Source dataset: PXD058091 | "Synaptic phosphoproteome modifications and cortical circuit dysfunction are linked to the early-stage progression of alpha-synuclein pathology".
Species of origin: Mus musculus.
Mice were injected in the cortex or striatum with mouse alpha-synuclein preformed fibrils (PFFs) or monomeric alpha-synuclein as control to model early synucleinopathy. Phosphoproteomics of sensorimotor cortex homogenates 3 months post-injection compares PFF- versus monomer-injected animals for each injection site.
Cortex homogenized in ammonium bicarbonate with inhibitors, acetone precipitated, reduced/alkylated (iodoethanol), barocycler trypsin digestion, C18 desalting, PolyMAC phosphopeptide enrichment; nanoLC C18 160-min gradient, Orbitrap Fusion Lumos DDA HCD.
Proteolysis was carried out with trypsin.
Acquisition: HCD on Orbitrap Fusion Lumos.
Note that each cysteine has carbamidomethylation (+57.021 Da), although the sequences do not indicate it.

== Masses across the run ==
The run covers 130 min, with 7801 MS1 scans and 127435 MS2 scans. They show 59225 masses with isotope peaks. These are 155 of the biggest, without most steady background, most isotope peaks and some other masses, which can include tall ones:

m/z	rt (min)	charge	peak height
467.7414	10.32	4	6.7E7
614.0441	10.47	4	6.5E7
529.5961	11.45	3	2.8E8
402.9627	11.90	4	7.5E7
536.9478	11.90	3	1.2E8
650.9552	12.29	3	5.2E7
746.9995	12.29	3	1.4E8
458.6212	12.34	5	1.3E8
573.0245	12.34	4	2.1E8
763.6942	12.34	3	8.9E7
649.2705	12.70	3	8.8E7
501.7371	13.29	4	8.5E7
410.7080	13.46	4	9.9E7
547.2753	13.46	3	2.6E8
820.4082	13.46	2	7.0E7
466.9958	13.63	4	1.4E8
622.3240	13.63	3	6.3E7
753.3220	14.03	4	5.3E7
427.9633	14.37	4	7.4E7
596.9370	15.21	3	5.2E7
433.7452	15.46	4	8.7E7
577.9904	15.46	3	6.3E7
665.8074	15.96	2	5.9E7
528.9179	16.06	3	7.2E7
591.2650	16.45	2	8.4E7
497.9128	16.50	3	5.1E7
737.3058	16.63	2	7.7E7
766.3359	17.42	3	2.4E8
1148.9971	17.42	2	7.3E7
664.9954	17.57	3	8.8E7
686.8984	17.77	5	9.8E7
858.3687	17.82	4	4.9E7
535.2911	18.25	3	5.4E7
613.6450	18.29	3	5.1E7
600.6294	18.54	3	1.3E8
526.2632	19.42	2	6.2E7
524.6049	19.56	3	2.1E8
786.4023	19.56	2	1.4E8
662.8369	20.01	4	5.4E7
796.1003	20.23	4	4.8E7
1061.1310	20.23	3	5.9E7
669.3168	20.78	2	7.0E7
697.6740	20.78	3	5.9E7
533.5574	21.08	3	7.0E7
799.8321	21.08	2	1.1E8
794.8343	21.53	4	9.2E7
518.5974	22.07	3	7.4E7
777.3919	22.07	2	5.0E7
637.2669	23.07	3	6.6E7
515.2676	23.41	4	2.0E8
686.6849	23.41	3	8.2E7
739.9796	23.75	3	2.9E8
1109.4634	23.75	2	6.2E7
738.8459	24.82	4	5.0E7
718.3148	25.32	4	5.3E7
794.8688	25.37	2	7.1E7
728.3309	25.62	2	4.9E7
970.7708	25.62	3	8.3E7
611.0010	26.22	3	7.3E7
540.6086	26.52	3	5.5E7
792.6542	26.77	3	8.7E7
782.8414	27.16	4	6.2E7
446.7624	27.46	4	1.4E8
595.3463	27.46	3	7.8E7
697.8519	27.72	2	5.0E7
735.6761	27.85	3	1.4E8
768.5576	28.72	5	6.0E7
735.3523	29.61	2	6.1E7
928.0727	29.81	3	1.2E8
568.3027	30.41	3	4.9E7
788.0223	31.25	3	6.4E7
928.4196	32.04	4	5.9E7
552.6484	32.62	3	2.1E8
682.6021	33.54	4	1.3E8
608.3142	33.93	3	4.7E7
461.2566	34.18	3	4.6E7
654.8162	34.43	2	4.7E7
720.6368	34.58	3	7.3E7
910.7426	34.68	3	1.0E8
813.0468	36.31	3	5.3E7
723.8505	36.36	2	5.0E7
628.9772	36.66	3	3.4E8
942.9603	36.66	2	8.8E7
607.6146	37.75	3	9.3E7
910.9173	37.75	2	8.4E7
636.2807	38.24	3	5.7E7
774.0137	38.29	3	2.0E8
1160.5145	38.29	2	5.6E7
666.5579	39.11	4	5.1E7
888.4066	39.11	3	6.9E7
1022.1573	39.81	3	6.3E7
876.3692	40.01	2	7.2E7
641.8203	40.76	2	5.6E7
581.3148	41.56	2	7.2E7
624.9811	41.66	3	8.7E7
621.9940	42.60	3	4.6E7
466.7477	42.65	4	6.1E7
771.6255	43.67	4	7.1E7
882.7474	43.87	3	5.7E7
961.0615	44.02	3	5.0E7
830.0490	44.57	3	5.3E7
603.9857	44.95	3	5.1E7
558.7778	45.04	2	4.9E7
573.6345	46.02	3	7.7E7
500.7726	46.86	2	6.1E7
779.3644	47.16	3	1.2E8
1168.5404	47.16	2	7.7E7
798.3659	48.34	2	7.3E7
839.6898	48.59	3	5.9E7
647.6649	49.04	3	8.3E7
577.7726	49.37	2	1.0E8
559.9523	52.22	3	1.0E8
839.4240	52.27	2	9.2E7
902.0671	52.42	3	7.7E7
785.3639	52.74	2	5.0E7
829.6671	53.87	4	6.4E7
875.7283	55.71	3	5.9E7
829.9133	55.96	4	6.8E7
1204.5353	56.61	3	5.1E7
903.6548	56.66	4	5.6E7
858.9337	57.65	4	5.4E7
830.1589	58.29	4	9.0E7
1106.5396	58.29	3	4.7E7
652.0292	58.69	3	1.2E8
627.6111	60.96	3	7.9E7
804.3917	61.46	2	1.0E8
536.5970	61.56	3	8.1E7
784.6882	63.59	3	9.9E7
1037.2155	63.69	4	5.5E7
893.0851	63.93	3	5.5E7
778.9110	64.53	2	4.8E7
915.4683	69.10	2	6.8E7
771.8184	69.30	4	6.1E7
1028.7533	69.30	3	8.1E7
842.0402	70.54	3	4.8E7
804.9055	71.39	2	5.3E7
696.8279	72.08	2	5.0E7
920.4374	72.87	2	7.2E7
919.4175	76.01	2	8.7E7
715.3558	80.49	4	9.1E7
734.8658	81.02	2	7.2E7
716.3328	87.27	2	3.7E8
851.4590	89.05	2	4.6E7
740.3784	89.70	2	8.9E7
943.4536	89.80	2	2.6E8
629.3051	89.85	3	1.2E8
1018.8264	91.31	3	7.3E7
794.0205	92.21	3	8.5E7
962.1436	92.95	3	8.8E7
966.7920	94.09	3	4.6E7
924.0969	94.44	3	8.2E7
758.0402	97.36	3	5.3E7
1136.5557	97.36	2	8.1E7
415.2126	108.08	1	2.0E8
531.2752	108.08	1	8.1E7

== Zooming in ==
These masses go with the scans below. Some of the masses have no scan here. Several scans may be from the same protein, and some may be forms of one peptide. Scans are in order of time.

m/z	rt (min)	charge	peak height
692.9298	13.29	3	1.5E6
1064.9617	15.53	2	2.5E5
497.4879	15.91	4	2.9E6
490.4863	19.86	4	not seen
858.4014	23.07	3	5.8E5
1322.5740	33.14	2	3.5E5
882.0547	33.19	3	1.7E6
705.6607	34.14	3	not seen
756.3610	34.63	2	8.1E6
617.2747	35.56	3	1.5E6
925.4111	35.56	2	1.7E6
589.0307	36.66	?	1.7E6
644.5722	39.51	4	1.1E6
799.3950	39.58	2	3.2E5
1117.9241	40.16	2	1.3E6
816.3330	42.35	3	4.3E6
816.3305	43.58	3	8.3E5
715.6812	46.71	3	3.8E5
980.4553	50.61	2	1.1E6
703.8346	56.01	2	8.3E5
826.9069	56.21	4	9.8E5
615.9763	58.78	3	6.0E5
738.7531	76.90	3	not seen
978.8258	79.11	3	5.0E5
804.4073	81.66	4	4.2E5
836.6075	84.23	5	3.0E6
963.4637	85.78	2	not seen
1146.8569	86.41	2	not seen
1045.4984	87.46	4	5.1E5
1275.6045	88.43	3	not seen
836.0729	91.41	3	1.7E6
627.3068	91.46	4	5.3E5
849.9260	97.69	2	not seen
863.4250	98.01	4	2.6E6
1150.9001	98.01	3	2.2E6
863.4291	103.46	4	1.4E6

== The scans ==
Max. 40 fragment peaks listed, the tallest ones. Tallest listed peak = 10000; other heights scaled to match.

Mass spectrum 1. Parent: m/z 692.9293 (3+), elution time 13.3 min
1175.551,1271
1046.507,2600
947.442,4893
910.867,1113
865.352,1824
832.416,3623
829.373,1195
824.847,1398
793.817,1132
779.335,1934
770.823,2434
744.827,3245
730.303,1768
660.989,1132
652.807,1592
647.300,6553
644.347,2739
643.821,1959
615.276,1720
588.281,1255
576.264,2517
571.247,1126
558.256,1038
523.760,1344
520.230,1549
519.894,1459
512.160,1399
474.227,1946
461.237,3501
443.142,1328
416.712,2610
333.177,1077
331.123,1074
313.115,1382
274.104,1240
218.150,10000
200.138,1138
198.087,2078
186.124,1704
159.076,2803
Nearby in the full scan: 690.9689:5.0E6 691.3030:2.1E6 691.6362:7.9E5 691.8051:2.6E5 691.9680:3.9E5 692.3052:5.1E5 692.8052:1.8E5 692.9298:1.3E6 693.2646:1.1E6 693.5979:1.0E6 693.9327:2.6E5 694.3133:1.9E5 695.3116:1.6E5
Matched peaks: 218.15 (y2+ +AK), 333.18 (y3+ +D), 461.24 (y5+ +GA), 576.26 (y6+ +D), 647.30 (y7+ +A), 832.42 (y9+ +GK), 416.71 (y9++), 947.44 (y10+ +D), 474.23 (y10++), 1046.51 (y11+ +V), 523.76 (y11++), 1175.55 (y12+ +E), 588.28 (y12++), 652.81 (y13++ +E), 793.82 (y15++ +S[+79.9663]D), 159.08 (b2+ +GT), 331.12 (b4+ +GD), 200.14 (y2-H2O+), 558.26 (y6-H2O+), 744.83 (y15-H3PO4++), 824.85 (y16-H3PO4++), 910.87 (y18-H3PO4++), 198.09 (b3-H2O+), 313.12 (b4-H2O+), 186.12 (int(GK)), 274.10 (int(TGD))
Best hit: GTGDCS[+79.9663]DEEVDGKADGADAK 99%
Source protein: Myosin-9 (Myh9, Q8VDD5)

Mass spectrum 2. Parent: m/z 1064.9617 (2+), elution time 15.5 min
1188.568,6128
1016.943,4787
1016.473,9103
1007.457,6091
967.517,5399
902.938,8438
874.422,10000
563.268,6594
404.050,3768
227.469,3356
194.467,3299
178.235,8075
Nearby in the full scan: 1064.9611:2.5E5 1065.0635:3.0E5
Matched peaks: 563.27 (y5+), 874.42 (y8+ +PVD), 1188.57 (y11+ +GEK)
Best hit: ASS[+79.9663]PSGKMDGEKPVDASEEK 35%; else AS[+79.9663]SPSGKMDGEKPVDASEEK 15%; else ASSPS[+79.9663]GKMDGEKPVDASEEK 10%
Source protein: Threonine--tRNA ligase 1, cytoplasmic (Tars1, Q9D0R2), if the peptide is right

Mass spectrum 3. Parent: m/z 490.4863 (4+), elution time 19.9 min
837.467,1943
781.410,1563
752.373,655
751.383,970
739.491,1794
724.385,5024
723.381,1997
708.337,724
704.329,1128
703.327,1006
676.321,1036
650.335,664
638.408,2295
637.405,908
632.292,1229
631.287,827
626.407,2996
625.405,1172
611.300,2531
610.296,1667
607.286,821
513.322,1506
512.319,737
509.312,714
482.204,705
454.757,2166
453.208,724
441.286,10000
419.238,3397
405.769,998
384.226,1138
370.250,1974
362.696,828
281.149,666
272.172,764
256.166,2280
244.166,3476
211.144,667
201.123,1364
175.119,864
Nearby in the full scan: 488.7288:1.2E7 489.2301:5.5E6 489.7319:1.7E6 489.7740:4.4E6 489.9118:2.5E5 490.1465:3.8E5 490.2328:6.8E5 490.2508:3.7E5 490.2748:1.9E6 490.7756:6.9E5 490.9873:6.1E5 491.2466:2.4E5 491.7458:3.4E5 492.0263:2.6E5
Matched peaks: 175.12 (y1+ +R), 676.32 (y6+), 453.21 (b8++)
Best hit: HLNSHMNALHQGMQANR 60%
Source protein: Glucose-6-phosphate 1-dehydrogenase X (G6pdx, Q00612), if the peptide is right

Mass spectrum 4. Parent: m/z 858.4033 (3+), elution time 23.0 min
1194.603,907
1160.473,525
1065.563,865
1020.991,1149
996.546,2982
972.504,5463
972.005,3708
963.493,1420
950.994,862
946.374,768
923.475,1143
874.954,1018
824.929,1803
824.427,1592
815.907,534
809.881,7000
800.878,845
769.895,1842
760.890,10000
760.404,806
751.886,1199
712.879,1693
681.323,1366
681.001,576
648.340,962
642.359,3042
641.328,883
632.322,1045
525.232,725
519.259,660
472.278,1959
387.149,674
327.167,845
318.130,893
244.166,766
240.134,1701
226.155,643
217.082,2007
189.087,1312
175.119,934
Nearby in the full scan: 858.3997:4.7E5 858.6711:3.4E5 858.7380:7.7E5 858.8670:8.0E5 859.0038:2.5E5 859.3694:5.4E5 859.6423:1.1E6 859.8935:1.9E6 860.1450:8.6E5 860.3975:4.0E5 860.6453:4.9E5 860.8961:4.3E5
Matched peaks: 175.12 (y1+ +R), 712.88 (y13++), 1020.99 (y19++), 217.08 (b2+ +SE), 318.13 (b3+ +T), 824.43 (y16-H3PO4++), 874.95 (y17-H3PO4++), 923.48 (y18-H3PO4++), 972.01 (y19-H3PO4++), 1194.60 (y23-H3PO4++), 387.15 (b4-H2O+), 189.09 (a2+), 824.93 (y16-H3PO4++ isotope), 972.50 (y19-H3PO4++ isotope)
Best hit: SETSQPPTPGS[+79.9663]PSHSPLHSGPRPR 80%
Source protein: Tau-tubulin kinase 1 (Ttbk1, Q6PCN3), if the peptide is right

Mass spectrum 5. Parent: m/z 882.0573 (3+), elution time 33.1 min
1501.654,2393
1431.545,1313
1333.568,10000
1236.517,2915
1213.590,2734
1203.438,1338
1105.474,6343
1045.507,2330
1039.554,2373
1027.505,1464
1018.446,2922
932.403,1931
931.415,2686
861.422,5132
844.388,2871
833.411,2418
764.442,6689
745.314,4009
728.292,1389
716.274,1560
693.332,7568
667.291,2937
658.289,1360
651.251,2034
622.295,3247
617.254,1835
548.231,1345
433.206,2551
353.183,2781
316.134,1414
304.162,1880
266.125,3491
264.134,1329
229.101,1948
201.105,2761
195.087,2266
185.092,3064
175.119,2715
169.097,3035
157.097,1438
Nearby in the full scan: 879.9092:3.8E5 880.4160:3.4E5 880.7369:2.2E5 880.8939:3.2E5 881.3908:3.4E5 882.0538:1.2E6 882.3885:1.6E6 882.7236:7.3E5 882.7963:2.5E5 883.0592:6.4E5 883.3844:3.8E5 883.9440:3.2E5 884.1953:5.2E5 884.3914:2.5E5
Matched peaks: 175.12 (y1+ +R), 304.16 (y2+ +E), 433.21 (y3+ +E), 548.23 (y4+ +D), 1431.55 (y12+), 716.27 (y12++), 195.09 (b2+ +GH), 266.13 (b3+ +A), 622.30 (b7+), 693.33 (b8+ +A), 861.42 (b10+ +PA), 1045.51 (b12+ +PS), 1213.59 (b14+ +PA), 617.25 (y5-H3PO4+), 745.31 (y6-H3PO4+), 931.42 (y8-H3PO4+), 1018.45 (y9-H3PO4+), 1105.47 (y10-H3PO4+), 1236.52 (y11-H3PO4+), 1333.57 (y12-H3PO4+), 667.29 (y12-H3PO4++), 1501.65 (y14-H3PO4+), 1027.51 (b12-H2O+), 157.10 (int(PS-CO)), 169.10 (int(AP)), 185.09 (int(PS)), 201.11 (int(PM-CO)), 229.10 (int(PM)), 316.13 (int(PMS)), 353.18 (int(PAPS))
Best hit: GHAPSTAAPAPSPAPMSSSVQS[+79.9663]DEER 90%
Source protein: Transmembrane protein 163 (Tmem163, Q8C996)

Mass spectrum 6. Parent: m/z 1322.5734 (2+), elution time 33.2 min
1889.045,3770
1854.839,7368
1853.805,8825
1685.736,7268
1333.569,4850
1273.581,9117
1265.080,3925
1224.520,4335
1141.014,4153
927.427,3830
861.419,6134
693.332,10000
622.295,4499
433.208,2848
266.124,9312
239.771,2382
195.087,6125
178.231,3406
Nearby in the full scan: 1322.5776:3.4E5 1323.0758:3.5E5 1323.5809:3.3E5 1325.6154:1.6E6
Matched peaks: 433.21 (y3+ +EER), 195.09 (b2+ +GH), 266.12 (b3+ +A), 622.30 (b7+), 693.33 (b8+ +A), 861.42 (b10+ +PA), 1333.57 (y12-H3PO4+), 1685.74 (y16-H3PO4+), 927.43 (y18-H3PO4++), 1141.01 (y23-H3PO4++), 1273.58 (p-H3PO4++)
Best hit: GHAPSTAAPAPSPAPMSSSVQS[+79.9663]DEER 25%; else GHAPSTAAPAPSPAPMSSS[+79.9663]VQSDEER 20%; else GHAPSTAAPAPSPAPMSS[+79.9663]SVQSDEER 20%; else GHAPSTAAPAPSPAPMS[+79.9663]SSVQSDEER 20%
Source protein: Transmembrane protein 163 (Tmem163, Q8C996)

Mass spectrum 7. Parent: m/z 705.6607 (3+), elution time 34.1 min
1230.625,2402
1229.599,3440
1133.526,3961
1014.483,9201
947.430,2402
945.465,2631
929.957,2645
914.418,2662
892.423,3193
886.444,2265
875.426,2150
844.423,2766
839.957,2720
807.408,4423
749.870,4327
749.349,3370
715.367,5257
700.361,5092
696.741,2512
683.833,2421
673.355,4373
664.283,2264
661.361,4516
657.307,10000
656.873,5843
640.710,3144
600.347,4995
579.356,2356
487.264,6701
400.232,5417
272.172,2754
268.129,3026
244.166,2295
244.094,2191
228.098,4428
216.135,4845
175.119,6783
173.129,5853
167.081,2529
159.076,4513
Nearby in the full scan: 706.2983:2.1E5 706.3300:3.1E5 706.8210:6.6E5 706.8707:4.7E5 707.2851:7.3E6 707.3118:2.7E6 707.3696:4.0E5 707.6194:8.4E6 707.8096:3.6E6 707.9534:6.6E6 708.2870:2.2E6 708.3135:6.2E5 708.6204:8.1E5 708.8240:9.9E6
Matched peaks: 175.12 (y1+ +R), 400.23 (y3+ +PQ), 487.26 (y4+ +S), 600.35 (y5+ +L), 715.37 (y6+ +D), 844.42 (y7+ +E), 945.47 (y8+ +T), 749.35 (y13++), 159.08 (b2+ +AS), 875.43 (b10+), 1014.48 (y9-H3PO4+), 1229.60 (y11-H3PO4+), 700.36 (y13-H3PO4++), 807.41 (y15-H3PO4++), 886.44 (y17-H3PO4++), 929.96 (y18-H3PO4++), 228.10 (b3-H2O+), 216.14 (int(SK))
Best hit: ASSSADVGISKS[+79.9663]TEDLSPQR 90%; else ASSSADVGIS[+79.9663]KSTEDLSPQR 5%
Source protein: Erbin (Erbin, Q80TH2)

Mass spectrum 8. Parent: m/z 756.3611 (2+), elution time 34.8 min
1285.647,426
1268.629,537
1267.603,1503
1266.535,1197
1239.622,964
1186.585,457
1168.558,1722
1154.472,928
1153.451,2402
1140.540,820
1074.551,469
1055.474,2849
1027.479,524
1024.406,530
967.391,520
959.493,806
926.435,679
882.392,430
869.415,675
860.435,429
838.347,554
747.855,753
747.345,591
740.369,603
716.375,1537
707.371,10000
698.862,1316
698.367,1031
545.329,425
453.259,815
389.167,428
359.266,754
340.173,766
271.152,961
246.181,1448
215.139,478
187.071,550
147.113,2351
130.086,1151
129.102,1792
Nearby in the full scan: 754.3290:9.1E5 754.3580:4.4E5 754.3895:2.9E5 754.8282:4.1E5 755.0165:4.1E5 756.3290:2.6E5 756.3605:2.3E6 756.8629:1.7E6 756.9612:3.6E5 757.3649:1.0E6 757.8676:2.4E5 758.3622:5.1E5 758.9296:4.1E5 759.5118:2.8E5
Matched peaks: 147.11 (y1+ +K), 246.18 (y2+ +V), 359.27 (y3+ +L), 545.33 (y5+ +GE), 860.44 (y8+ +GEE), 271.15 (b2+ +RN), 838.35 (b7+), 967.39 (b8+ +E), 1024.41 (b9+ +G), 1153.45 (b10+ +E), 1266.54 (b11+ +L), 129.10 (y1-H2O+), 130.09 (y1-NH3+), 340.17 (b3-H3PO4+), 453.26 (b4-H3PO4+), 740.37 (b7-H3PO4+), 869.42 (b8-H3PO4+), 926.44 (b9-H3PO4+), 1055.47 (b10-H3PO4+), 1168.56 (b11-H3PO4+), 707.37 (p-H3PO4++), 187.07 (int(GE)), 215.14 (int(LT))
Best hit: RNS[+79.9663]LTGEEGELVK 95%
Source protein: Sphingosine-1-phosphate phosphatase 1 (Sgpp1, Q9JI99)

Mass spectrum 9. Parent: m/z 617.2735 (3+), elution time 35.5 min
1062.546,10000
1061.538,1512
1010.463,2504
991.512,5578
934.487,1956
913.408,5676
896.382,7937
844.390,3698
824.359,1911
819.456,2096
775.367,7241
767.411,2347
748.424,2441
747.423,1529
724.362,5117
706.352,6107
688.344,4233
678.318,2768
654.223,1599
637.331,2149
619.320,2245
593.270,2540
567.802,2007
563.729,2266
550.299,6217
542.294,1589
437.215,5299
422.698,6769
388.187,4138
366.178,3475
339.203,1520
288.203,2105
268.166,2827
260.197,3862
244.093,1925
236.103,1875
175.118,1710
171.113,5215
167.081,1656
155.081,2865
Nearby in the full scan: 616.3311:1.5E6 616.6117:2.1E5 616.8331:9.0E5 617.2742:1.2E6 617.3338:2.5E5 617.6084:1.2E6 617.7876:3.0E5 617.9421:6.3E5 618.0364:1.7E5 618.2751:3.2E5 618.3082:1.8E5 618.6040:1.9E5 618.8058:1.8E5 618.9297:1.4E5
Matched peaks: 260.20 (y2+ +IK), 678.32 (y5+ +CEE), 775.37 (y6+ +P), 388.19 (y6++), 563.73 (y9++ +PSS[+79.9663]), 366.18 (b3+ +LDH), 437.22 (b4+ +A), 550.30 (b5+ +L), 637.33 (b6+ +S), 724.36 (b7+ +S), 844.39 (y7-H3PO4+), 422.70 (y7-H3PO4++), 619.32 (b6-H2O+), 706.35 (b7-H2O+)
Best hit: LDHALSSPSS[+79.9663]PCEEIK 95%
Source protein: Phytanoyl-CoA hydroxylase-interacting protein-like (Phyhipl, Q8BGT8)

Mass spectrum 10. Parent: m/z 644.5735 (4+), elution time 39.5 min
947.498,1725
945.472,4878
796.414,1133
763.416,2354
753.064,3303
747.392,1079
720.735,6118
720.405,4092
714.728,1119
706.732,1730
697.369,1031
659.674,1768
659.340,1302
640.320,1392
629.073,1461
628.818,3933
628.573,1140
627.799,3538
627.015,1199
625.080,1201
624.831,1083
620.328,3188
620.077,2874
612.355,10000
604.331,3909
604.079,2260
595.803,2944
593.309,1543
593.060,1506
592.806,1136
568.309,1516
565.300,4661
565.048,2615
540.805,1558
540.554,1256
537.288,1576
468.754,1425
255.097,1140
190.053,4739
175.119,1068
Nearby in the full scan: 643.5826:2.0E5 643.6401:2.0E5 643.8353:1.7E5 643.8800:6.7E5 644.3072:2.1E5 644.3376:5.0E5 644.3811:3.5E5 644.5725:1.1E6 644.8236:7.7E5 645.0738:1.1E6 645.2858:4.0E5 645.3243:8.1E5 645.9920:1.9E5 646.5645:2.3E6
Matched peaks: 175.12 (y1+ +R), 612.36 (y12++), 568.31 (y15+++ +RRS[+79.9663]), 640.32 (y17+++ +SE), 659.34 (y18+++ +G), 753.06 (y21+++ +PAL), 565.05 (y21++++), 190.05 (b1+ +[+42.0106]-M[+15.9949]), 255.10 (b2-CH4SO+), 627.80 (b11-H3PO4++), 620.08 (p-H3PO4++++), 628.57 (p-CH4SO++++), 565.30 (y21++++ isotope), 620.33 (p-H3PO4++++ isotope), 659.67 (y18+++ isotope)
Best hit: [+42.0106]-M[+15.9949]EPALGSERRS[+79.9663]PPGPGVPRPPPR 85%; else [+42.0106]-M[+15.9949]EPALGS[+79.9663]ERRSPPGPGVPRPPPR 5%
Source protein: Transmembrane protein 163 (Tmem163, Q8C996)

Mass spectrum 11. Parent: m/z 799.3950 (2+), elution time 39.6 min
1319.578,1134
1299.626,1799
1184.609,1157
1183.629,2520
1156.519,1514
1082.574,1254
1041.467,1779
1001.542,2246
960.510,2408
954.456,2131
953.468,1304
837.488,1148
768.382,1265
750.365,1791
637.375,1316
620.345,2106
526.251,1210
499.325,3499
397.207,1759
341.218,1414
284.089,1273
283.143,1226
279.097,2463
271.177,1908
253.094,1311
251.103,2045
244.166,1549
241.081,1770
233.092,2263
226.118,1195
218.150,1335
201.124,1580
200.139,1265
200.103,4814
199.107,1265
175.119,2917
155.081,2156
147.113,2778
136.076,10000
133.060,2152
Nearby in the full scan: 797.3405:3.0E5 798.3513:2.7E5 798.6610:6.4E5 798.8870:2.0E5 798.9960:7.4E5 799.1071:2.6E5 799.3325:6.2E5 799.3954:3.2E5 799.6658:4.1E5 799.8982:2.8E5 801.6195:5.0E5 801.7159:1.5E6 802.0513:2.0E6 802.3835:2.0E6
Matched peaks: 147.11 (y1+ +K), 218.15 (y2+ +A), 499.33 (y5+ +PAL), 953.47 (y9+), 1299.63 (y13+), 200.10 (b3+ +AGA), 200.14 (y2-H2O+), 201.12 (y2-NH3+)
Best hit: AGAVTSSASLSS[+79.9663]PALAK 60%; else AGAVTSSASLS[+79.9663]SPALAK 15%; else AGAVTSSAS[+79.9663]LSSPALAK 10%
Source protein: Treacle protein (Tcof1, O08784)
Likely interfering peptide: YDYNSGEELESYK (2+, m/z 798.84): 279.10 (b2+), 397.21 (y3+), 526.25 (y4+), 768.38 (y6+), 1041.47 (y9+)

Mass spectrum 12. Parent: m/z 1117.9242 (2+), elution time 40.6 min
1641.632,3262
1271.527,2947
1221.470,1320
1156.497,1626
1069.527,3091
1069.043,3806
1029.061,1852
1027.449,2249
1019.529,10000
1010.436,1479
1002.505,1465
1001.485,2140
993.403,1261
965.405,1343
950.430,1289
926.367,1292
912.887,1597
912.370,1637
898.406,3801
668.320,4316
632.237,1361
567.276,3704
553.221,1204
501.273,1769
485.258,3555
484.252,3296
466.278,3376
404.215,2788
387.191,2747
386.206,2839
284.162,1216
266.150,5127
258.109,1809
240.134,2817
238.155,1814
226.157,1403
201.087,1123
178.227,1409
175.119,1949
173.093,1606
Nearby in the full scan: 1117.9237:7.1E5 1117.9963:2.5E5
Matched peaks: 404.22 (y3+ +QEK), 567.28 (y4+ +Y), 668.32 (y5+ +T), 898.41 (y7+ +TE), 1027.45 (y8+ +E), 1156.50 (y9+ +E), 1271.53 (y10+ +D), 386.21 (y3-H2O+), 387.19 (y3-NH3+), 1010.44 (y8-NH3+), 1641.63 (y14-H3PO4+), 284.16 (b3-H3PO4+)
Best hit: LTS[+79.9663]IGS[+79.9663]DEDEETETYQEK selected as M+1 60%; else LT[+79.9663]SIGS[+79.9663]DEDEETETYQEK selected as M+1 35%
Source protein: Solute carrier family 12 member 6 (Slc12a6, Q924N4)

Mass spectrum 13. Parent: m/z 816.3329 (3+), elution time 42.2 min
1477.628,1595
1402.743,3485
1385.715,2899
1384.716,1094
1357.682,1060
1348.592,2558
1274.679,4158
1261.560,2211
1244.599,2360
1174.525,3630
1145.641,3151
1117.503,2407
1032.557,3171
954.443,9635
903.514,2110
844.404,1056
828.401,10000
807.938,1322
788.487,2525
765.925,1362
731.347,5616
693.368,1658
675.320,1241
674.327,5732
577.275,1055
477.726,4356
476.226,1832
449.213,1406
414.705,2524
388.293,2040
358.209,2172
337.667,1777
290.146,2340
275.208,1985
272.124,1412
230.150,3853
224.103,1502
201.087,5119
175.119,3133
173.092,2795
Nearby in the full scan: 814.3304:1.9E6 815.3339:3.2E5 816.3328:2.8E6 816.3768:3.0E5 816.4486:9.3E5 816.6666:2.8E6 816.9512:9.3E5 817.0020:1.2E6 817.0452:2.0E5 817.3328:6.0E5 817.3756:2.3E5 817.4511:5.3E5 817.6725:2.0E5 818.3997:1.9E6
Matched peaks: 175.12 (y1+ +R), 290.15 (y2+ +D), 476.23 (y3+ +W), 577.28 (y4+ +T), 674.33 (y5+ +P), 337.67 (y5++), 731.35 (y6+ +G), 828.40 (y7+ +P), 414.71 (y7++), 201.09 (b2+ +AE), 272.12 (b3+ +A), 449.21 (y8-H3PO4++), 954.44 (y9-H3PO4+), 477.73 (y9-H3PO4++), 1117.50 (y10-H3PO4+), 1174.53 (y11-H3PO4+), 1261.56 (y12-H3PO4+), 1348.59 (y13-H3PO4+), 1477.63 (y14-H3PO4+), 173.09 (a2+)
Best hit: AEAENNSGVESSGYGS[+79.9663]PGPTWDR 99%
Source protein: Isoform 2 of ATP-dependent RNA helicase A (Dhx9, O70133-2) (or a close relative)

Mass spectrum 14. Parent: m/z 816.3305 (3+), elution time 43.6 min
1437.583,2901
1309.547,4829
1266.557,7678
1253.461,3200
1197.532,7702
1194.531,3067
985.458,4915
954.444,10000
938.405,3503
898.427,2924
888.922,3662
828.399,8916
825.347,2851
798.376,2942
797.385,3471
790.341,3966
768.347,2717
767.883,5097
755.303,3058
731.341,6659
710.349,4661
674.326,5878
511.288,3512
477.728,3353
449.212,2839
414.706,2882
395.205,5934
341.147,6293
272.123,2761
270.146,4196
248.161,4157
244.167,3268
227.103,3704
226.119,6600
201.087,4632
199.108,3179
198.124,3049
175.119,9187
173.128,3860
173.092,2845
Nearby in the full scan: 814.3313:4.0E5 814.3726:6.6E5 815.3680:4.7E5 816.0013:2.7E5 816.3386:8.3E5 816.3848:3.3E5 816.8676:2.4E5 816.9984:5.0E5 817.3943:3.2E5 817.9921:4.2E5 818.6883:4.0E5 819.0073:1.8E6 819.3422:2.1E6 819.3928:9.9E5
The same precursor as scan 13. The peaks in common include that scan's b2+, b3+, y1+, y5+, y6+, y7+ and y7++.
Matched peaks: 175.12 (y1+ +R), 674.33 (y5+), 731.34 (y6+ +G), 828.40 (y7+ +P), 414.71 (y7++), 201.09 (b2+ +AE), 272.12 (b3+ +A), 449.21 (y8-H3PO4++), 954.44 (y9-H3PO4+), 477.73 (y9-H3PO4++), 755.30 (b8-H2O+), 173.09 (a2+)
Best hit: AEAENNSGVESSGYGS[+79.9663]PGPTWDR 90%
Source protein: Isoform 2 of ATP-dependent RNA helicase A (Dhx9, O70133-2) (or a close relative)

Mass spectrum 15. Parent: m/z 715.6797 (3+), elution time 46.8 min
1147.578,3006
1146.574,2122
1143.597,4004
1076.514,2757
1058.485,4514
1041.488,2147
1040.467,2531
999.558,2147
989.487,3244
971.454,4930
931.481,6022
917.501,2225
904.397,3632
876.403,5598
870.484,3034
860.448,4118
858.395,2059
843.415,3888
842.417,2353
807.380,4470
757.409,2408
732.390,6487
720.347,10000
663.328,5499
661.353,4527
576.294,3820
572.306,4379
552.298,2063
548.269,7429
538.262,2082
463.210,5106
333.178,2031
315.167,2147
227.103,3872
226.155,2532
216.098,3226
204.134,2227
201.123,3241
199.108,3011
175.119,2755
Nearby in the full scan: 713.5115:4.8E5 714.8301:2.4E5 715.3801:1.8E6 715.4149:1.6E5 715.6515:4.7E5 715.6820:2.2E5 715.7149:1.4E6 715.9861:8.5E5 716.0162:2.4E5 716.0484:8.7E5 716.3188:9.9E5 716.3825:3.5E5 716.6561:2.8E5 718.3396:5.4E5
Matched peaks: 917.50 (y9+), 1143.60 (y11+ +PE), 572.31 (y11++), 538.26 (b6-H3PO4+)
Best hit: NSS[+79.9663]PAVPAPTPEGVQAVNTTK 35%; else NS[+79.9663]SPAVPAPTPEGVQAVNTTK 15%; else NSSPAVPAPT[+79.9663]PEGVQAVNTTK 5%
Source protein: Treacle protein (Tcof1, O08784), if the peptide is right

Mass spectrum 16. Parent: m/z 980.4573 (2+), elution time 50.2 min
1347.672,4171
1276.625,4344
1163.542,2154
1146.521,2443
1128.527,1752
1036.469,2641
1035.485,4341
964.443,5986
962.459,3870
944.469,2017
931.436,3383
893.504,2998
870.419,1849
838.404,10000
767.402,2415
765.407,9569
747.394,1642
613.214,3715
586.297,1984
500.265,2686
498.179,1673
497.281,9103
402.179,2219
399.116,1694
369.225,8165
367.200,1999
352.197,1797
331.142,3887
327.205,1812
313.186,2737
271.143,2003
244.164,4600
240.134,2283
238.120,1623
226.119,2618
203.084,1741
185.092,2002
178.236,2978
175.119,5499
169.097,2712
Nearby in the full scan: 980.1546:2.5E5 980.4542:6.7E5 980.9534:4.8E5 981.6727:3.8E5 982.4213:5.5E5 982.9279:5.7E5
Matched peaks: 175.12 (y1+ +R), 369.23 (y3+ +PP), 497.28 (y5+ +GA), 838.40 (y8+ +PED), 203.08 (b2+ +MA), 331.14 (b3+ +Q), 402.18 (b4+ +A), 586.30 (b6+ +LA), 352.20 (y3-NH3+), 964.44 (y10-H3PO4+), 1035.49 (y11-H3PO4+), 1163.54 (y12-H3PO4+), 1276.63 (y13-H3PO4+), 1347.67 (y14-H3PO4+), 169.10 (int(AP)), 226.12 (int(GAP)), 313.19 (int(QAL))
Best hit: MAQALALQAGS[+79.9663]PEDGAPPR 99%
Source protein: Liprin-alpha-3 (Ppfia3, P60469)

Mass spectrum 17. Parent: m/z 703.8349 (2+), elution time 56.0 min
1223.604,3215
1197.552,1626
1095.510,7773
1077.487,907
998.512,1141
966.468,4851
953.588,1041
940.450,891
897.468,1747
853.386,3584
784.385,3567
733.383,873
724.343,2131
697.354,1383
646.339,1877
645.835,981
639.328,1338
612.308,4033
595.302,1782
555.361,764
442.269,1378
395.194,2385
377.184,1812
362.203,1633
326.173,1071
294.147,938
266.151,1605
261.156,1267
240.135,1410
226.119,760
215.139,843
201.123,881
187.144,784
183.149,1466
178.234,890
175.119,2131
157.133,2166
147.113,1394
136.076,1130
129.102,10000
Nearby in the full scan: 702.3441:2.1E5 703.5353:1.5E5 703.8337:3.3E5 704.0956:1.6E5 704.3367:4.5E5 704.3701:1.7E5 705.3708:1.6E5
Matched peaks: 147.11 (y1+ +K), 261.16 (y2+ +N), 362.20 (y3+ +T), 697.35 (y6+ +STF), 784.39 (y7+ +S), 897.47 (y8+ +L), 998.51 (y9+ +T), 129.10 (y1-H2O+)
Best hit: QS[+79.9663]LTLSSTFTNK 85%
Source protein: High affinity choline transporter 1 (Slc5a7, Q8BGY9)

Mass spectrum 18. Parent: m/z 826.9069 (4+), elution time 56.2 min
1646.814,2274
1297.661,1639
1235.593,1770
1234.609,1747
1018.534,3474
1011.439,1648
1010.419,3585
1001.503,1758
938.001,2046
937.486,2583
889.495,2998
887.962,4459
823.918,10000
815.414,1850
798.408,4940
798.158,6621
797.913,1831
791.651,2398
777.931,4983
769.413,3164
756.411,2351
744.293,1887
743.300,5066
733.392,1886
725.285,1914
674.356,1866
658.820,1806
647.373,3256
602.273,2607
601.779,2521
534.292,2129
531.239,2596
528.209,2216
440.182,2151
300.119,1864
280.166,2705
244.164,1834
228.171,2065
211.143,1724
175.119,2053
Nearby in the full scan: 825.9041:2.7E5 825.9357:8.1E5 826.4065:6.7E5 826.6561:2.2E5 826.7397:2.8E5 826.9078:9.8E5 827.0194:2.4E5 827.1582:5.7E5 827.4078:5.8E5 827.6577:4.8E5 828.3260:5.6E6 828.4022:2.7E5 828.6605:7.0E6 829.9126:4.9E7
Matched peaks: 534.29 (y5+), 647.37 (y6+ +I), 889.50 (y8+ +NK), 1018.53 (y9+ +E), 1234.61 (y11+ +SE), 674.36 (y12++ +L), 1646.81 (y15+ +PSD), 823.92 (y15++), 887.96 (y16++ +K), 937.49 (y17++ +V), 528.21 (b5+), 743.30 (b7+ +TN), 228.17 (y2-H2O+), 815.41 (y15-NH3++), 725.29 (b7-H2O+), 1010.42 (b10-H3PO4+), 211.14 (int(PL)), 300.12 (int(PSD))
Best hit: TSSDHTNPTS[+79.9663]PLLVKPSDLSEENKINSSVK 75%; else TSSDHTNPT[+79.9663]SPLLVKPSDLSEENKINSSVK 10%
Source protein: RalBP1-associated Eps domain-containing protein 1 (Reps1, O54916)

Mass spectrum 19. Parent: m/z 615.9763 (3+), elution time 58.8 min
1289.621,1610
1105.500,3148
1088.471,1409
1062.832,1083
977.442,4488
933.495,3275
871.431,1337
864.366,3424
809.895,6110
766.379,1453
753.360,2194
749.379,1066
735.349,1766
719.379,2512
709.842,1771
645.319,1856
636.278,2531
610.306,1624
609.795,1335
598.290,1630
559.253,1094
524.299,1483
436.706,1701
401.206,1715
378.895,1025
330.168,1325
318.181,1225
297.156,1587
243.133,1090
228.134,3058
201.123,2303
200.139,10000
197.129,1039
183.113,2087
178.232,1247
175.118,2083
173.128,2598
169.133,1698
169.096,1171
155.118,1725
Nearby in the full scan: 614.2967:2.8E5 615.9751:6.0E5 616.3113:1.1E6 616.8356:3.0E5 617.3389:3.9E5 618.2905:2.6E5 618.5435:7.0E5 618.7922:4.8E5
Matched peaks: 318.18 (y3+ +GNK), 864.37 (y7+), 977.44 (y8+ +L), 1105.50 (y9+ +Q), 609.80 (y10++ +I), 1289.62 (y11+ +A), 645.32 (y11++), 709.84 (y12++ +E), 766.38 (y13++ +L), 809.90 (y14++ +S), 228.13 (b2+ +NL), 1088.47 (y9-NH3+), 297.16 (b3-H2O+), 200.14 (a2+), 610.31 (p-NH3+++), 173.13 (int(LS-CO)), 183.11 (int(LS-H2O)), 201.12 (int(LS)), 243.13 (int(LE)), 330.17 (int(SLE))
Best hit: NLSLEAIQLCDRDGNK 99%
Source protein: Phytanoyl-CoA hydroxylase-interacting protein-like (Phyhipl, Q8BGT8)

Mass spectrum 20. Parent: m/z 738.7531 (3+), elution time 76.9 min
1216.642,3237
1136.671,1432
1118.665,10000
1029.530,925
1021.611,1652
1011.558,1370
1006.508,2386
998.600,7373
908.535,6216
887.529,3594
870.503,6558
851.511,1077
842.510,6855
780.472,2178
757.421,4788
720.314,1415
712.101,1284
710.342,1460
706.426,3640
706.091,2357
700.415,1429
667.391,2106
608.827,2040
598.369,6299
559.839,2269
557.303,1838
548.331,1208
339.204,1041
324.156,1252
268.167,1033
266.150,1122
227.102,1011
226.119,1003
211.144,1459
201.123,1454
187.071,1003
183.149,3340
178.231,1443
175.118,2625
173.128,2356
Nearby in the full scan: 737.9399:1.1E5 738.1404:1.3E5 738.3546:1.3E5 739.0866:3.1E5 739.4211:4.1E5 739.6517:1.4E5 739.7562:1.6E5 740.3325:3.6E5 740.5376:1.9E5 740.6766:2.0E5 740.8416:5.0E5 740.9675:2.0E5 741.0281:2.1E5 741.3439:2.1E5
Matched peaks: 175.12 (y1+ +R), 598.37 (y5+), 1006.51 (y9+), 1216.64 (y11+ +PL), 608.83 (y11++), 557.30 (b5+), 757.42 (b7+ +LS), 870.50 (b8+ +I), 998.60 (b9+ +K), 548.33 (b10++ +P), 667.39 (y6-H3PO4+), 780.47 (y7-H3PO4+), 851.51 (y8-H3PO4+), 908.54 (y9-H3PO4+), 1021.61 (y10-H3PO4+), 1118.67 (y11-H3PO4+), 559.84 (y11-H3PO4++), 1011.56 (b19-H2O++), 842.51 (a8+), 706.09 (p-H3PO4+++), 173.13 (int(LS-CO)), 183.15 (int(PL-CO)), 201.12 (int(LS)), 211.14 (int(PL)), 268.17 (int(PLG)), 339.20 (int(PLGA)), 706.43 (p-H3PO4+++ isotope)
Best hit: RTPTTLSIKPLGAIS[+79.9663]PVLNR 99%
Source protein: PDZ domain-containing protein 8 (Pdzd8, B9EJ80)

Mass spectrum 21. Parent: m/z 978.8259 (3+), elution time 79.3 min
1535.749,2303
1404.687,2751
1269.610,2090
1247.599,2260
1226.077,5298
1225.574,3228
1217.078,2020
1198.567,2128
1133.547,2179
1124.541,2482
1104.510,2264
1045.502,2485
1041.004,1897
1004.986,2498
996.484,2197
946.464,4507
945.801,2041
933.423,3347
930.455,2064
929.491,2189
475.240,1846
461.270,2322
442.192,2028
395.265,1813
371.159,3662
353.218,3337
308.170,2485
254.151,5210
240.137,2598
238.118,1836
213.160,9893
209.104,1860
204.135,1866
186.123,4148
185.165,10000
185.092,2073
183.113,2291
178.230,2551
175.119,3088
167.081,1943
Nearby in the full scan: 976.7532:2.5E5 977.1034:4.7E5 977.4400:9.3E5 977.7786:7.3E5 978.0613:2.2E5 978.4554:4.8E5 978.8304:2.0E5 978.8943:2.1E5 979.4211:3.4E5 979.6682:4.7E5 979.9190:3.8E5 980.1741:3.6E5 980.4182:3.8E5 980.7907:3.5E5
Matched peaks: nothing assigned
Best hit: not identified

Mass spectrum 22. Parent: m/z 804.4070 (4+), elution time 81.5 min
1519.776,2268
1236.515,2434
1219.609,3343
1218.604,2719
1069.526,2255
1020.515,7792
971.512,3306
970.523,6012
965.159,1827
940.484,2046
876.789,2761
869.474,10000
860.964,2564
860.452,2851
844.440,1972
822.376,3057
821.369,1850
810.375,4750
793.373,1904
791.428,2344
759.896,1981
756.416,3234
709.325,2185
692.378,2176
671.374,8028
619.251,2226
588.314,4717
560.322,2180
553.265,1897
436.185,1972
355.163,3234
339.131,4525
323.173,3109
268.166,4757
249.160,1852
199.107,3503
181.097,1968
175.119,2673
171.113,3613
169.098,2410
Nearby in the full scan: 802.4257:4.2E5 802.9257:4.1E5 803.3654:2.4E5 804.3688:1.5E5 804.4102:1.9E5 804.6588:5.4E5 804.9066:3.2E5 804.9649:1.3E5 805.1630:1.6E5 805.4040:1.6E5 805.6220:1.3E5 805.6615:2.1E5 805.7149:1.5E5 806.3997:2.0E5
Matched peaks: 671.37 (y6+), 869.47 (y8+ +PT), 970.52 (y9+ +T), 709.33 (b7+), 355.16 (b7++), 810.38 (b8+ +T), 1020.52 (b10+ +PL), 1218.60 (b12+ +PT), 759.90 (y15-H3PO4++), 791.43 (b16-NH3++), 268.17 (int(PAV)), 553.27 (int(PTPEQ)), 1219.61 (b12+ isotope)
Best hit: GDLSQHATPLPTPAVLPGDS[+79.9663]PITPTPEQIGK 85%
Source protein: Target of Myb1 membrane trafficking protein (Tom1, O88746)

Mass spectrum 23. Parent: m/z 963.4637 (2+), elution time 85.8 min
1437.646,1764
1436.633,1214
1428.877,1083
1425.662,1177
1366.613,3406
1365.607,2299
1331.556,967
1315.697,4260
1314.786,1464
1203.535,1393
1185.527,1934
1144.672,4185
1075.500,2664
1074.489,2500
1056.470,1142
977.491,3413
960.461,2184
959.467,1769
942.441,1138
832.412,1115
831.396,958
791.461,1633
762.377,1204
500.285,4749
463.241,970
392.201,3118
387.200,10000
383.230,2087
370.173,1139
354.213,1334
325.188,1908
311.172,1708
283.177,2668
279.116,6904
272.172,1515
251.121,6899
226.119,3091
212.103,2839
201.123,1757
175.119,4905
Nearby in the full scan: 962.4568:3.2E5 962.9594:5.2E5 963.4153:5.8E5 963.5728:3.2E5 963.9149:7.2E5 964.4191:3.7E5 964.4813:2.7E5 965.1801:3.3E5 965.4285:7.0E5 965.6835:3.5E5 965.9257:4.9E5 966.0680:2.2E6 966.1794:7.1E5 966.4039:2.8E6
Matched peaks: nothing assigned
Best hit: unknown

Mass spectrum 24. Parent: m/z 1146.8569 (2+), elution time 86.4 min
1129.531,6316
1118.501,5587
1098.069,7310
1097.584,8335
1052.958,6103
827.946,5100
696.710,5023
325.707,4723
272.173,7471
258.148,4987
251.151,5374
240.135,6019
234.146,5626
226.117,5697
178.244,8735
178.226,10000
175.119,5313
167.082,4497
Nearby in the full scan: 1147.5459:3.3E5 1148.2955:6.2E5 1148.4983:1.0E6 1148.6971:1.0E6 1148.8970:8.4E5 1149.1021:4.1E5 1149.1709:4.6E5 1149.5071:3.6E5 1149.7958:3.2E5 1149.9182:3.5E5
Matched peaks: nothing assigned
Best hit: not identified

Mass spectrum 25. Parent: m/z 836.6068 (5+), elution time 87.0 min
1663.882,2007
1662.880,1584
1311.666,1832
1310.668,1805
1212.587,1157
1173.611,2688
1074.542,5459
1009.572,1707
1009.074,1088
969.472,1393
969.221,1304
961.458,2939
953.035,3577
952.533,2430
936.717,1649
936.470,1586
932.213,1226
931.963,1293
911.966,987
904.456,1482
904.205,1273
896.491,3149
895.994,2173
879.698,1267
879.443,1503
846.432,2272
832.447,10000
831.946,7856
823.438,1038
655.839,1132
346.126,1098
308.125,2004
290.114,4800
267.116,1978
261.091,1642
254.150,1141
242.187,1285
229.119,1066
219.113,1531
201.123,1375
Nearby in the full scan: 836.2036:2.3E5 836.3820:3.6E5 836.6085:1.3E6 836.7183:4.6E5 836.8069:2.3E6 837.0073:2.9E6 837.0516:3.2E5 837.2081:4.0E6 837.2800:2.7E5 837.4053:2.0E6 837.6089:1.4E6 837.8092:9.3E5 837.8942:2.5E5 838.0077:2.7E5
Matched peaks: 846.43 (y7+), 961.46 (y8+ +D), 1074.54 (y9+ +I), 1173.61 (y10+ +V), 1310.67 (y11+ +H), 655.84 (y11++), 1662.88 (y15+), 831.95 (y15++), 895.99 (y16++ +K), 952.53 (y17++ +L), 1009.07 (y18++ +I), 308.13 (b3+ +GSY), 823.44 (y15-NH3++), 290.11 (b3-H2O+), 201.12 (int(EV-CO)), 229.12 (int(EV)), 242.19 (int(LK)), 254.15 (int(PGV)), 261.09 (int(ME)), 346.13 (int(TED)), 832.45 (y15++ isotope), 896.49 (y16++ isotope), 953.04 (y17++ isotope), 1009.57 (y18++ isotope), 1311.67 (y11+ isotope), 1663.88 (y15+ isotope)
Best hit: GSYMEVEDNRS[+79.9663]QVETEDLILKPGVVHVIDIDRGEEK 50%; else GSYMEVEDNRSQVET[+79.9663]EDLILKPGVVHVIDIDRGEEK 25%; else GS[+79.9663]YMEVEDNRSQVETEDLILKPGVVHVIDIDRGEEK 10%
Source protein: Aquaporin-4 (Aqp4, A0A5F8MQ17)

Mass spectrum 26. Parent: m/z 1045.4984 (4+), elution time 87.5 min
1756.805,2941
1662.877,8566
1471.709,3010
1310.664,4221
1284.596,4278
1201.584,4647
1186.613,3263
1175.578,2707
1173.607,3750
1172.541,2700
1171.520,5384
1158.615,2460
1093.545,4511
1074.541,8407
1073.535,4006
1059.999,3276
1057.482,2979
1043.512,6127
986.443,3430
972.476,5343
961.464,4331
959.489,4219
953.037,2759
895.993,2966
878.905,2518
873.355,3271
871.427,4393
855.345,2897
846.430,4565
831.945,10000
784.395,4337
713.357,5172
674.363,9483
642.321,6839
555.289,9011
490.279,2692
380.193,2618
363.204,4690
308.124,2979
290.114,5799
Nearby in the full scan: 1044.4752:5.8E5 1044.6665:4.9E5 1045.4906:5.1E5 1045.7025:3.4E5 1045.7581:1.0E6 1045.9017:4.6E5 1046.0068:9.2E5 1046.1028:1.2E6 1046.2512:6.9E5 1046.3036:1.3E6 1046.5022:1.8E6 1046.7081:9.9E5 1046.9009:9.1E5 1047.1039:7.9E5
Matched peaks: 846.43 (y7+), 961.46 (y8+ +D), 1074.54 (y9+ +I), 1173.61 (y10+ +V), 1310.66 (y11+ +H), 1662.88 (y15+), 831.95 (y15++), 895.99 (y16++ +K), 308.12 (b3+ +GSY), 290.11 (b3-H2O+), 490.28 (int(PGVVH))
Best hit: GSYMEVEDNRS[+79.9663]QVETEDLILKPGVVHVIDIDRGEEK 35%; else GSYMEVEDNRSQVET[+79.9663]EDLILKPGVVHVIDIDRGEEK 15%; else GS[+79.9663]YMEVEDNRSQVETEDLILKPGVVHVIDIDRGEEK 10%
Source protein: Aquaporin-4 (Aqp4, A0A5F8MQ17), if the peptide is right

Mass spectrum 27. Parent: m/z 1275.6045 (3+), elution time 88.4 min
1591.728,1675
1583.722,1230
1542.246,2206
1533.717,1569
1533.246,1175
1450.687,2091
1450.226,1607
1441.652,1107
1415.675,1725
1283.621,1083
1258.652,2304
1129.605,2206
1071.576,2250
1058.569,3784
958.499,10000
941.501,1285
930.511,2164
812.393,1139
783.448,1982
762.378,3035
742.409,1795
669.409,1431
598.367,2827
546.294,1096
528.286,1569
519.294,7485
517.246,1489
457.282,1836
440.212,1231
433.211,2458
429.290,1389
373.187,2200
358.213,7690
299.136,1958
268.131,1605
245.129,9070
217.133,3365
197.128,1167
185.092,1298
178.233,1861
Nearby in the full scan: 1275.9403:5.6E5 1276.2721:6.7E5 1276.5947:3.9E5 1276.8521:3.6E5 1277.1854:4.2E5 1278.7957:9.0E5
Matched peaks: 519.29 (y4+), 762.38 (y7+ +GGE), 958.50 (y9+ +PV), 1071.58 (y10+ +I), 1583.72 (y14+), 433.21 (b4+), 546.29 (b5+ +I), 742.41 (b7+ +VP), 1450.69 (y13-H2O+), 268.13 (b3-H2O+), 528.29 (b5-H2O+), 358.21 (int(PFI)), 373.19 (int(PFQ)), 440.21 (int(PVGGE)), 457.28 (int(PFIV))
Best hit: STPFIVPSSPTEQGGRKDEPMDMS[+79.9663]VIPVGGEPFQK 30%; else STPFIVPSS[+79.9663]PTEQGGRKDEPMDMSVIPVGGEPFQK 15%; else STPFIVPS[+79.9663]SPTEQGGRKDEPMDMSVIPVGGEPFQK 5%
Source protein: TP53-binding protein 1 (Tp53bp1, P70399), if the peptide is right

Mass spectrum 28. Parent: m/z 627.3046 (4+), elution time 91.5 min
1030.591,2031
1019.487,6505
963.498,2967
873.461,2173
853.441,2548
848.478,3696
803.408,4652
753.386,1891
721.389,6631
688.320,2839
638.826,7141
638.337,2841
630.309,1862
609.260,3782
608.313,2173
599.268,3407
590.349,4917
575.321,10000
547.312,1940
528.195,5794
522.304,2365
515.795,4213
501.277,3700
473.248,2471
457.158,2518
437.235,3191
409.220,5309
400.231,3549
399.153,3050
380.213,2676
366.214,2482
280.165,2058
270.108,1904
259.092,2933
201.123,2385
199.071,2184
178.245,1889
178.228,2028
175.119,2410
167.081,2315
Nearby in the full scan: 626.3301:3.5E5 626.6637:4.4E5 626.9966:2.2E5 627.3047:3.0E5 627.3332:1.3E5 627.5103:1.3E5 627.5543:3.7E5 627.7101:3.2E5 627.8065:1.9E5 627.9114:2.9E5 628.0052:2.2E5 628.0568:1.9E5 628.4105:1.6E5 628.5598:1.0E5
Matched peaks: 175.12 (y1+ +R), 400.23 (y3+ +PQ), 501.28 (y4+ +T), 638.34 (y5+ +H), 848.48 (y7+ +PI), 630.31 (y10++ +MLS[+79.9663]), 575.32 (b5+), 803.41 (b7+ +PM), 1019.49 (b9+ +TD), 1030.59 (y9-H3PO4+), 515.80 (y9-H3PO4++), 638.83 (y11-H3PO4++)
Best hit: KGLEFPMTDLDMLS[+79.9663]PIHTPQR 99%
Source protein: Target of Myb1 membrane trafficking protein (Tom1, O88746)

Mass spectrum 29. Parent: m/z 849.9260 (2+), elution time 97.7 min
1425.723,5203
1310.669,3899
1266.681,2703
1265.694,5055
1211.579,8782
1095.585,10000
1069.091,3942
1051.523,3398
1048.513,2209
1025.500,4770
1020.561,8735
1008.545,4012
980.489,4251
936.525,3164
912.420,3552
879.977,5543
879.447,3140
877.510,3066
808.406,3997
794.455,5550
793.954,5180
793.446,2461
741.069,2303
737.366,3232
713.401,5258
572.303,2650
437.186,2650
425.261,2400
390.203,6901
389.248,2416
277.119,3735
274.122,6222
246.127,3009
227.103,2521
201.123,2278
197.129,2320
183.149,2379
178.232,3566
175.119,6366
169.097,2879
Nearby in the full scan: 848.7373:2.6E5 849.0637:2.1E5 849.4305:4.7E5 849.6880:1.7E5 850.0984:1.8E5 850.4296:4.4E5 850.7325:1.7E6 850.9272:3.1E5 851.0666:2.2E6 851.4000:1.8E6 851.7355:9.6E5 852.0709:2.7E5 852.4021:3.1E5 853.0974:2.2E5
Matched peaks: 175.12 (y1+ +R), 389.25 (y3+ +LT), 877.51 (y7+), 1008.55 (y8+ +M), 1095.59 (y9+ +S), 1265.69 (y11+ +GL), 1425.72 (y12+ +C), 274.12 (b2+ +LC), 246.13 (a2+)
Best hit: LCCGLSMFEVILTR 99%
Source protein: Cytoplasmic FMR1-interacting protein 1 (Cyfip1, Q7TMB8) (or a close relative)

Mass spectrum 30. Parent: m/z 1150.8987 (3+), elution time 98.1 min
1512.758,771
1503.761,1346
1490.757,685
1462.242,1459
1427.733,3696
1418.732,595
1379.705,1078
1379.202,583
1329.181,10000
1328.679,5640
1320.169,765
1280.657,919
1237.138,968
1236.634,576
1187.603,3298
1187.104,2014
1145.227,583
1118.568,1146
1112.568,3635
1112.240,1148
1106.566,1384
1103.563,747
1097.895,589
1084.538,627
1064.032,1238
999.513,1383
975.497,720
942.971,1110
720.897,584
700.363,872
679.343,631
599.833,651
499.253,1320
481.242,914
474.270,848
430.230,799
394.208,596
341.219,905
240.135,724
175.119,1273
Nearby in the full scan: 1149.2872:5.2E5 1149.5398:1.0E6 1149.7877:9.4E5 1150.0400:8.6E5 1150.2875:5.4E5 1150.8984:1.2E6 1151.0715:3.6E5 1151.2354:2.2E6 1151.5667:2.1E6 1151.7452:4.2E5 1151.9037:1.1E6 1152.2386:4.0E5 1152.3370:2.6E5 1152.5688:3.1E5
Matched peaks: 175.12 (y1+ +R), 474.27 (y4+ +AVE), 700.36 (y6+ +PE), 599.83 (y11++), 720.90 (y13++ +LE), 942.97 (y17++), 999.51 (y18++ +L), 1064.03 (y19++ +E), 1187.10 (y21++ +FV), 1236.63 (y22++ +V), 1328.68 (y24++ +PS), 1379.20 (y25++ +T), 1427.73 (y26++ +P), 430.23 (b4+), 1320.17 (y24-NH3++), 1418.73 (y26-H2O++), 1462.24 (y27-H3PO4++), 1512.76 (y28-H3PO4++), 499.25 (b5-H3PO4+), 1145.23 (p-NH3+++), 1187.60 (y21++ isotope), 1237.14 (y22++ isotope), 1329.18 (y24++ isotope), 1379.71 (y25++ isotope)
Best hit: AEKTS[+79.9663]PTPSVFVELGEEELEAVTARPEAVER 98%
Source protein: Bcl-2-like protein 13 (Bcl2l13, P59017)

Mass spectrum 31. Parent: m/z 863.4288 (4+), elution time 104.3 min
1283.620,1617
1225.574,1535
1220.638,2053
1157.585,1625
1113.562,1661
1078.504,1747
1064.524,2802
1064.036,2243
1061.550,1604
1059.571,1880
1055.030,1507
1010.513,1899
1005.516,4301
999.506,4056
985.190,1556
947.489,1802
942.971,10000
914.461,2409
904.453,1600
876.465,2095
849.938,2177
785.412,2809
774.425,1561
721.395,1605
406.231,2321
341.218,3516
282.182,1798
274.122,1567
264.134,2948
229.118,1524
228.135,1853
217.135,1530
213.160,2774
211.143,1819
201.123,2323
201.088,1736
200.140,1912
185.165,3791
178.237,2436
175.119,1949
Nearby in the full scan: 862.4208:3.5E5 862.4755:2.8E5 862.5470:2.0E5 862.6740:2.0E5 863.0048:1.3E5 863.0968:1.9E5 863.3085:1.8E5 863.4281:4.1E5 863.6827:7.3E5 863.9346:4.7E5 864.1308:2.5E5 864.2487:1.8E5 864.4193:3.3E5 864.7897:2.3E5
The same neutral mass as scan 30, in a different charge state, but 6 min later. The peaks in common include scan 30's y1+, y17++, y18++ and y19++.
Matched peaks: 175.12 (y1+ +R), 785.41 (y14++), 849.94 (y15++ +E), 914.46 (y16++ +E), 942.97 (y17++ +G), 999.51 (y18++ +L), 1064.04 (y19++ +E), 1113.56 (y20++ +V), 201.09 (b2+ +AE), 1055.03 (y19-H2O++)
Best hit: AEKTS[+79.9663]PTPSVFVELGEEELEAVTARPEAVER 50%; else AEKTSPT[+79.9663]PSVFVELGEEELEAVTARPEAVER 25%; else AEKT[+79.9663]SPTPSVFVELGEEELEAVTARPEAVER 10%; else AEKTSPTPS[+79.9663]VFVELGEEELEAVTARPEAVER 5%
Source protein: Bcl-2-like protein 13 (Bcl2l13, P59017)

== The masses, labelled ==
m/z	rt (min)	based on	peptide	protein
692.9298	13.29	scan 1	GTGDCS[+79.9663]DEEVDGKADGADAK	Myh9
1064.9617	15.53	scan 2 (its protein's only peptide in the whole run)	ASS[+79.9663]PSGKMDGEKPVDASEEK (only a guess)	Tars1, if the peptide is right (rests on one peptide)
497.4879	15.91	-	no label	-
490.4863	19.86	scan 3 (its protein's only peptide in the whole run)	HLNSHMNALHQGMQANR (uncertain)	G6pdx, if the peptide is right (rests on one peptide)
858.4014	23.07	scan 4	SETSQPPTPGS[+79.9663]PSHSPLHSGPRPR (uncertain)	Ttbk1, if the peptide is right
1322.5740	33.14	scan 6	GHAPSTAAPAPSPAPMSSSVQS[+79.9663]DEER (site uncertain)	Tmem163
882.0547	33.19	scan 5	GHAPSTAAPAPSPAPMSSSVQS[+79.9663]DEER	Tmem163
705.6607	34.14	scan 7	ASSSADVGISKS[+79.9663]TEDLSPQR (site uncertain)	Erbin
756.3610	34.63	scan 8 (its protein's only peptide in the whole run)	RNS[+79.9663]LTGEEGELVK	Sgpp1 (rests on one peptide)
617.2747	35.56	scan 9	LDHALSSPSS[+79.9663]PCEEIK	Phyhipl
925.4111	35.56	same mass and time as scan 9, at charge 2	LDHALSSPSS[+79.9663]PCEEIK	Phyhipl
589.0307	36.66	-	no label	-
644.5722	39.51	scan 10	[+42.0106]-M[+15.9949]EPALGSERRS[+79.9663]PPGPGVPRPPPR (site uncertain)	Tmem163
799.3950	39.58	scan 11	AGAVTSSASLSS[+79.9663]PALAK (site uncertain)	Tcof1
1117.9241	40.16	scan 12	LTS[+79.9663]IGS[+79.9663]DEDEETETYQEK selected as M+1 (site uncertain)	Slc12a6
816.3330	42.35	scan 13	AEAENNSGVESSGYGS[+79.9663]PGPTWDR	Dhx9 (or a close relative)
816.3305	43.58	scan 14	AEAENNSGVESSGYGS[+79.9663]PGPTWDR	Dhx9 (or a close relative)
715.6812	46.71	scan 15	NSS[+79.9663]PAVPAPTPEGVQAVNTTK (only a guess)	Tcof1, if the peptide is right
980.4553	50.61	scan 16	MAQALALQAGS[+79.9663]PEDGAPPR	Ppfia3
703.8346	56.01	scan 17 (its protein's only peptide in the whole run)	QS[+79.9663]LTLSSTFTNK	Slc5a7 (rests on one peptide)
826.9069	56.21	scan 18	TSSDHTNPTS[+79.9663]PLLVKPSDLSEENKINSSVK (site uncertain)	Reps1
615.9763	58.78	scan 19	NLSLEAIQLCDRDGNK	Phyhipl
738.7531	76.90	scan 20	RTPTTLSIKPLGAIS[+79.9663]PVLNR	Pdzd8
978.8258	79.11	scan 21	no label	-
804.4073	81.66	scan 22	GDLSQHATPLPTPAVLPGDS[+79.9663]PITPTPEQIGK	Tom1
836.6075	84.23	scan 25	GSYMEVEDNRS[+79.9663]QVETEDLILKPGVVHVIDIDRGEEK (site uncertain)	Aqp4
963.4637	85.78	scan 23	no label	-
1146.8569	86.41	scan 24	no label	-
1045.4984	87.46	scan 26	GSYMEVEDNRS[+79.9663]QVETEDLILKPGVVHVIDIDRGEEK (only a guess)	Aqp4, if the peptide is right
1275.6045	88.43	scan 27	STPFIVPSSPTEQGGRKDEPMDMS[+79.9663]VIPVGGEPFQK (only a guess)	Tp53bp1, if the peptide is right
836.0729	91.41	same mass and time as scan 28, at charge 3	KGLEFPMTDLDMLS[+79.9663]PIHTPQR	Tom1
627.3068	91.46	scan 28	KGLEFPMTDLDMLS[+79.9663]PIHTPQR	Tom1
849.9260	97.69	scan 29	LCCGLSMFEVILTR	Cyfip1 (or a close relative)
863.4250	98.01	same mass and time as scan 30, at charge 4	AEKTS[+79.9663]PTPSVFVELGEEELEAVTARPEAVER	Bcl2l13
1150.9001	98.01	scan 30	AEKTS[+79.9663]PTPSVFVELGEEELEAVTARPEAVER	Bcl2l13
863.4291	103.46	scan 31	AEKTS[+79.9663]PTPSVFVELGEEELEAVTARPEAVER (site uncertain)	Bcl2l13

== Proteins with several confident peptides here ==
- Scans 5, 6 and 10: 2 peptides of Transmembrane protein 163 (Tmem163, Q8C996). These scans cover residues 1-49 of its 288 residues.
- Scans 9 and 19: 2 peptides of Phytanoyl-CoA hydroxylase-interacting protein-like (Phyhipl, Q8BGT8). These scans cover residues 6-37 of its 375 residues.
- Scans 22 and 28: 2 peptides of Target of Myb1 membrane trafficking protein (Tom1, O88746). These scans cover residues 147-167 and 189-219 of its 492 residues.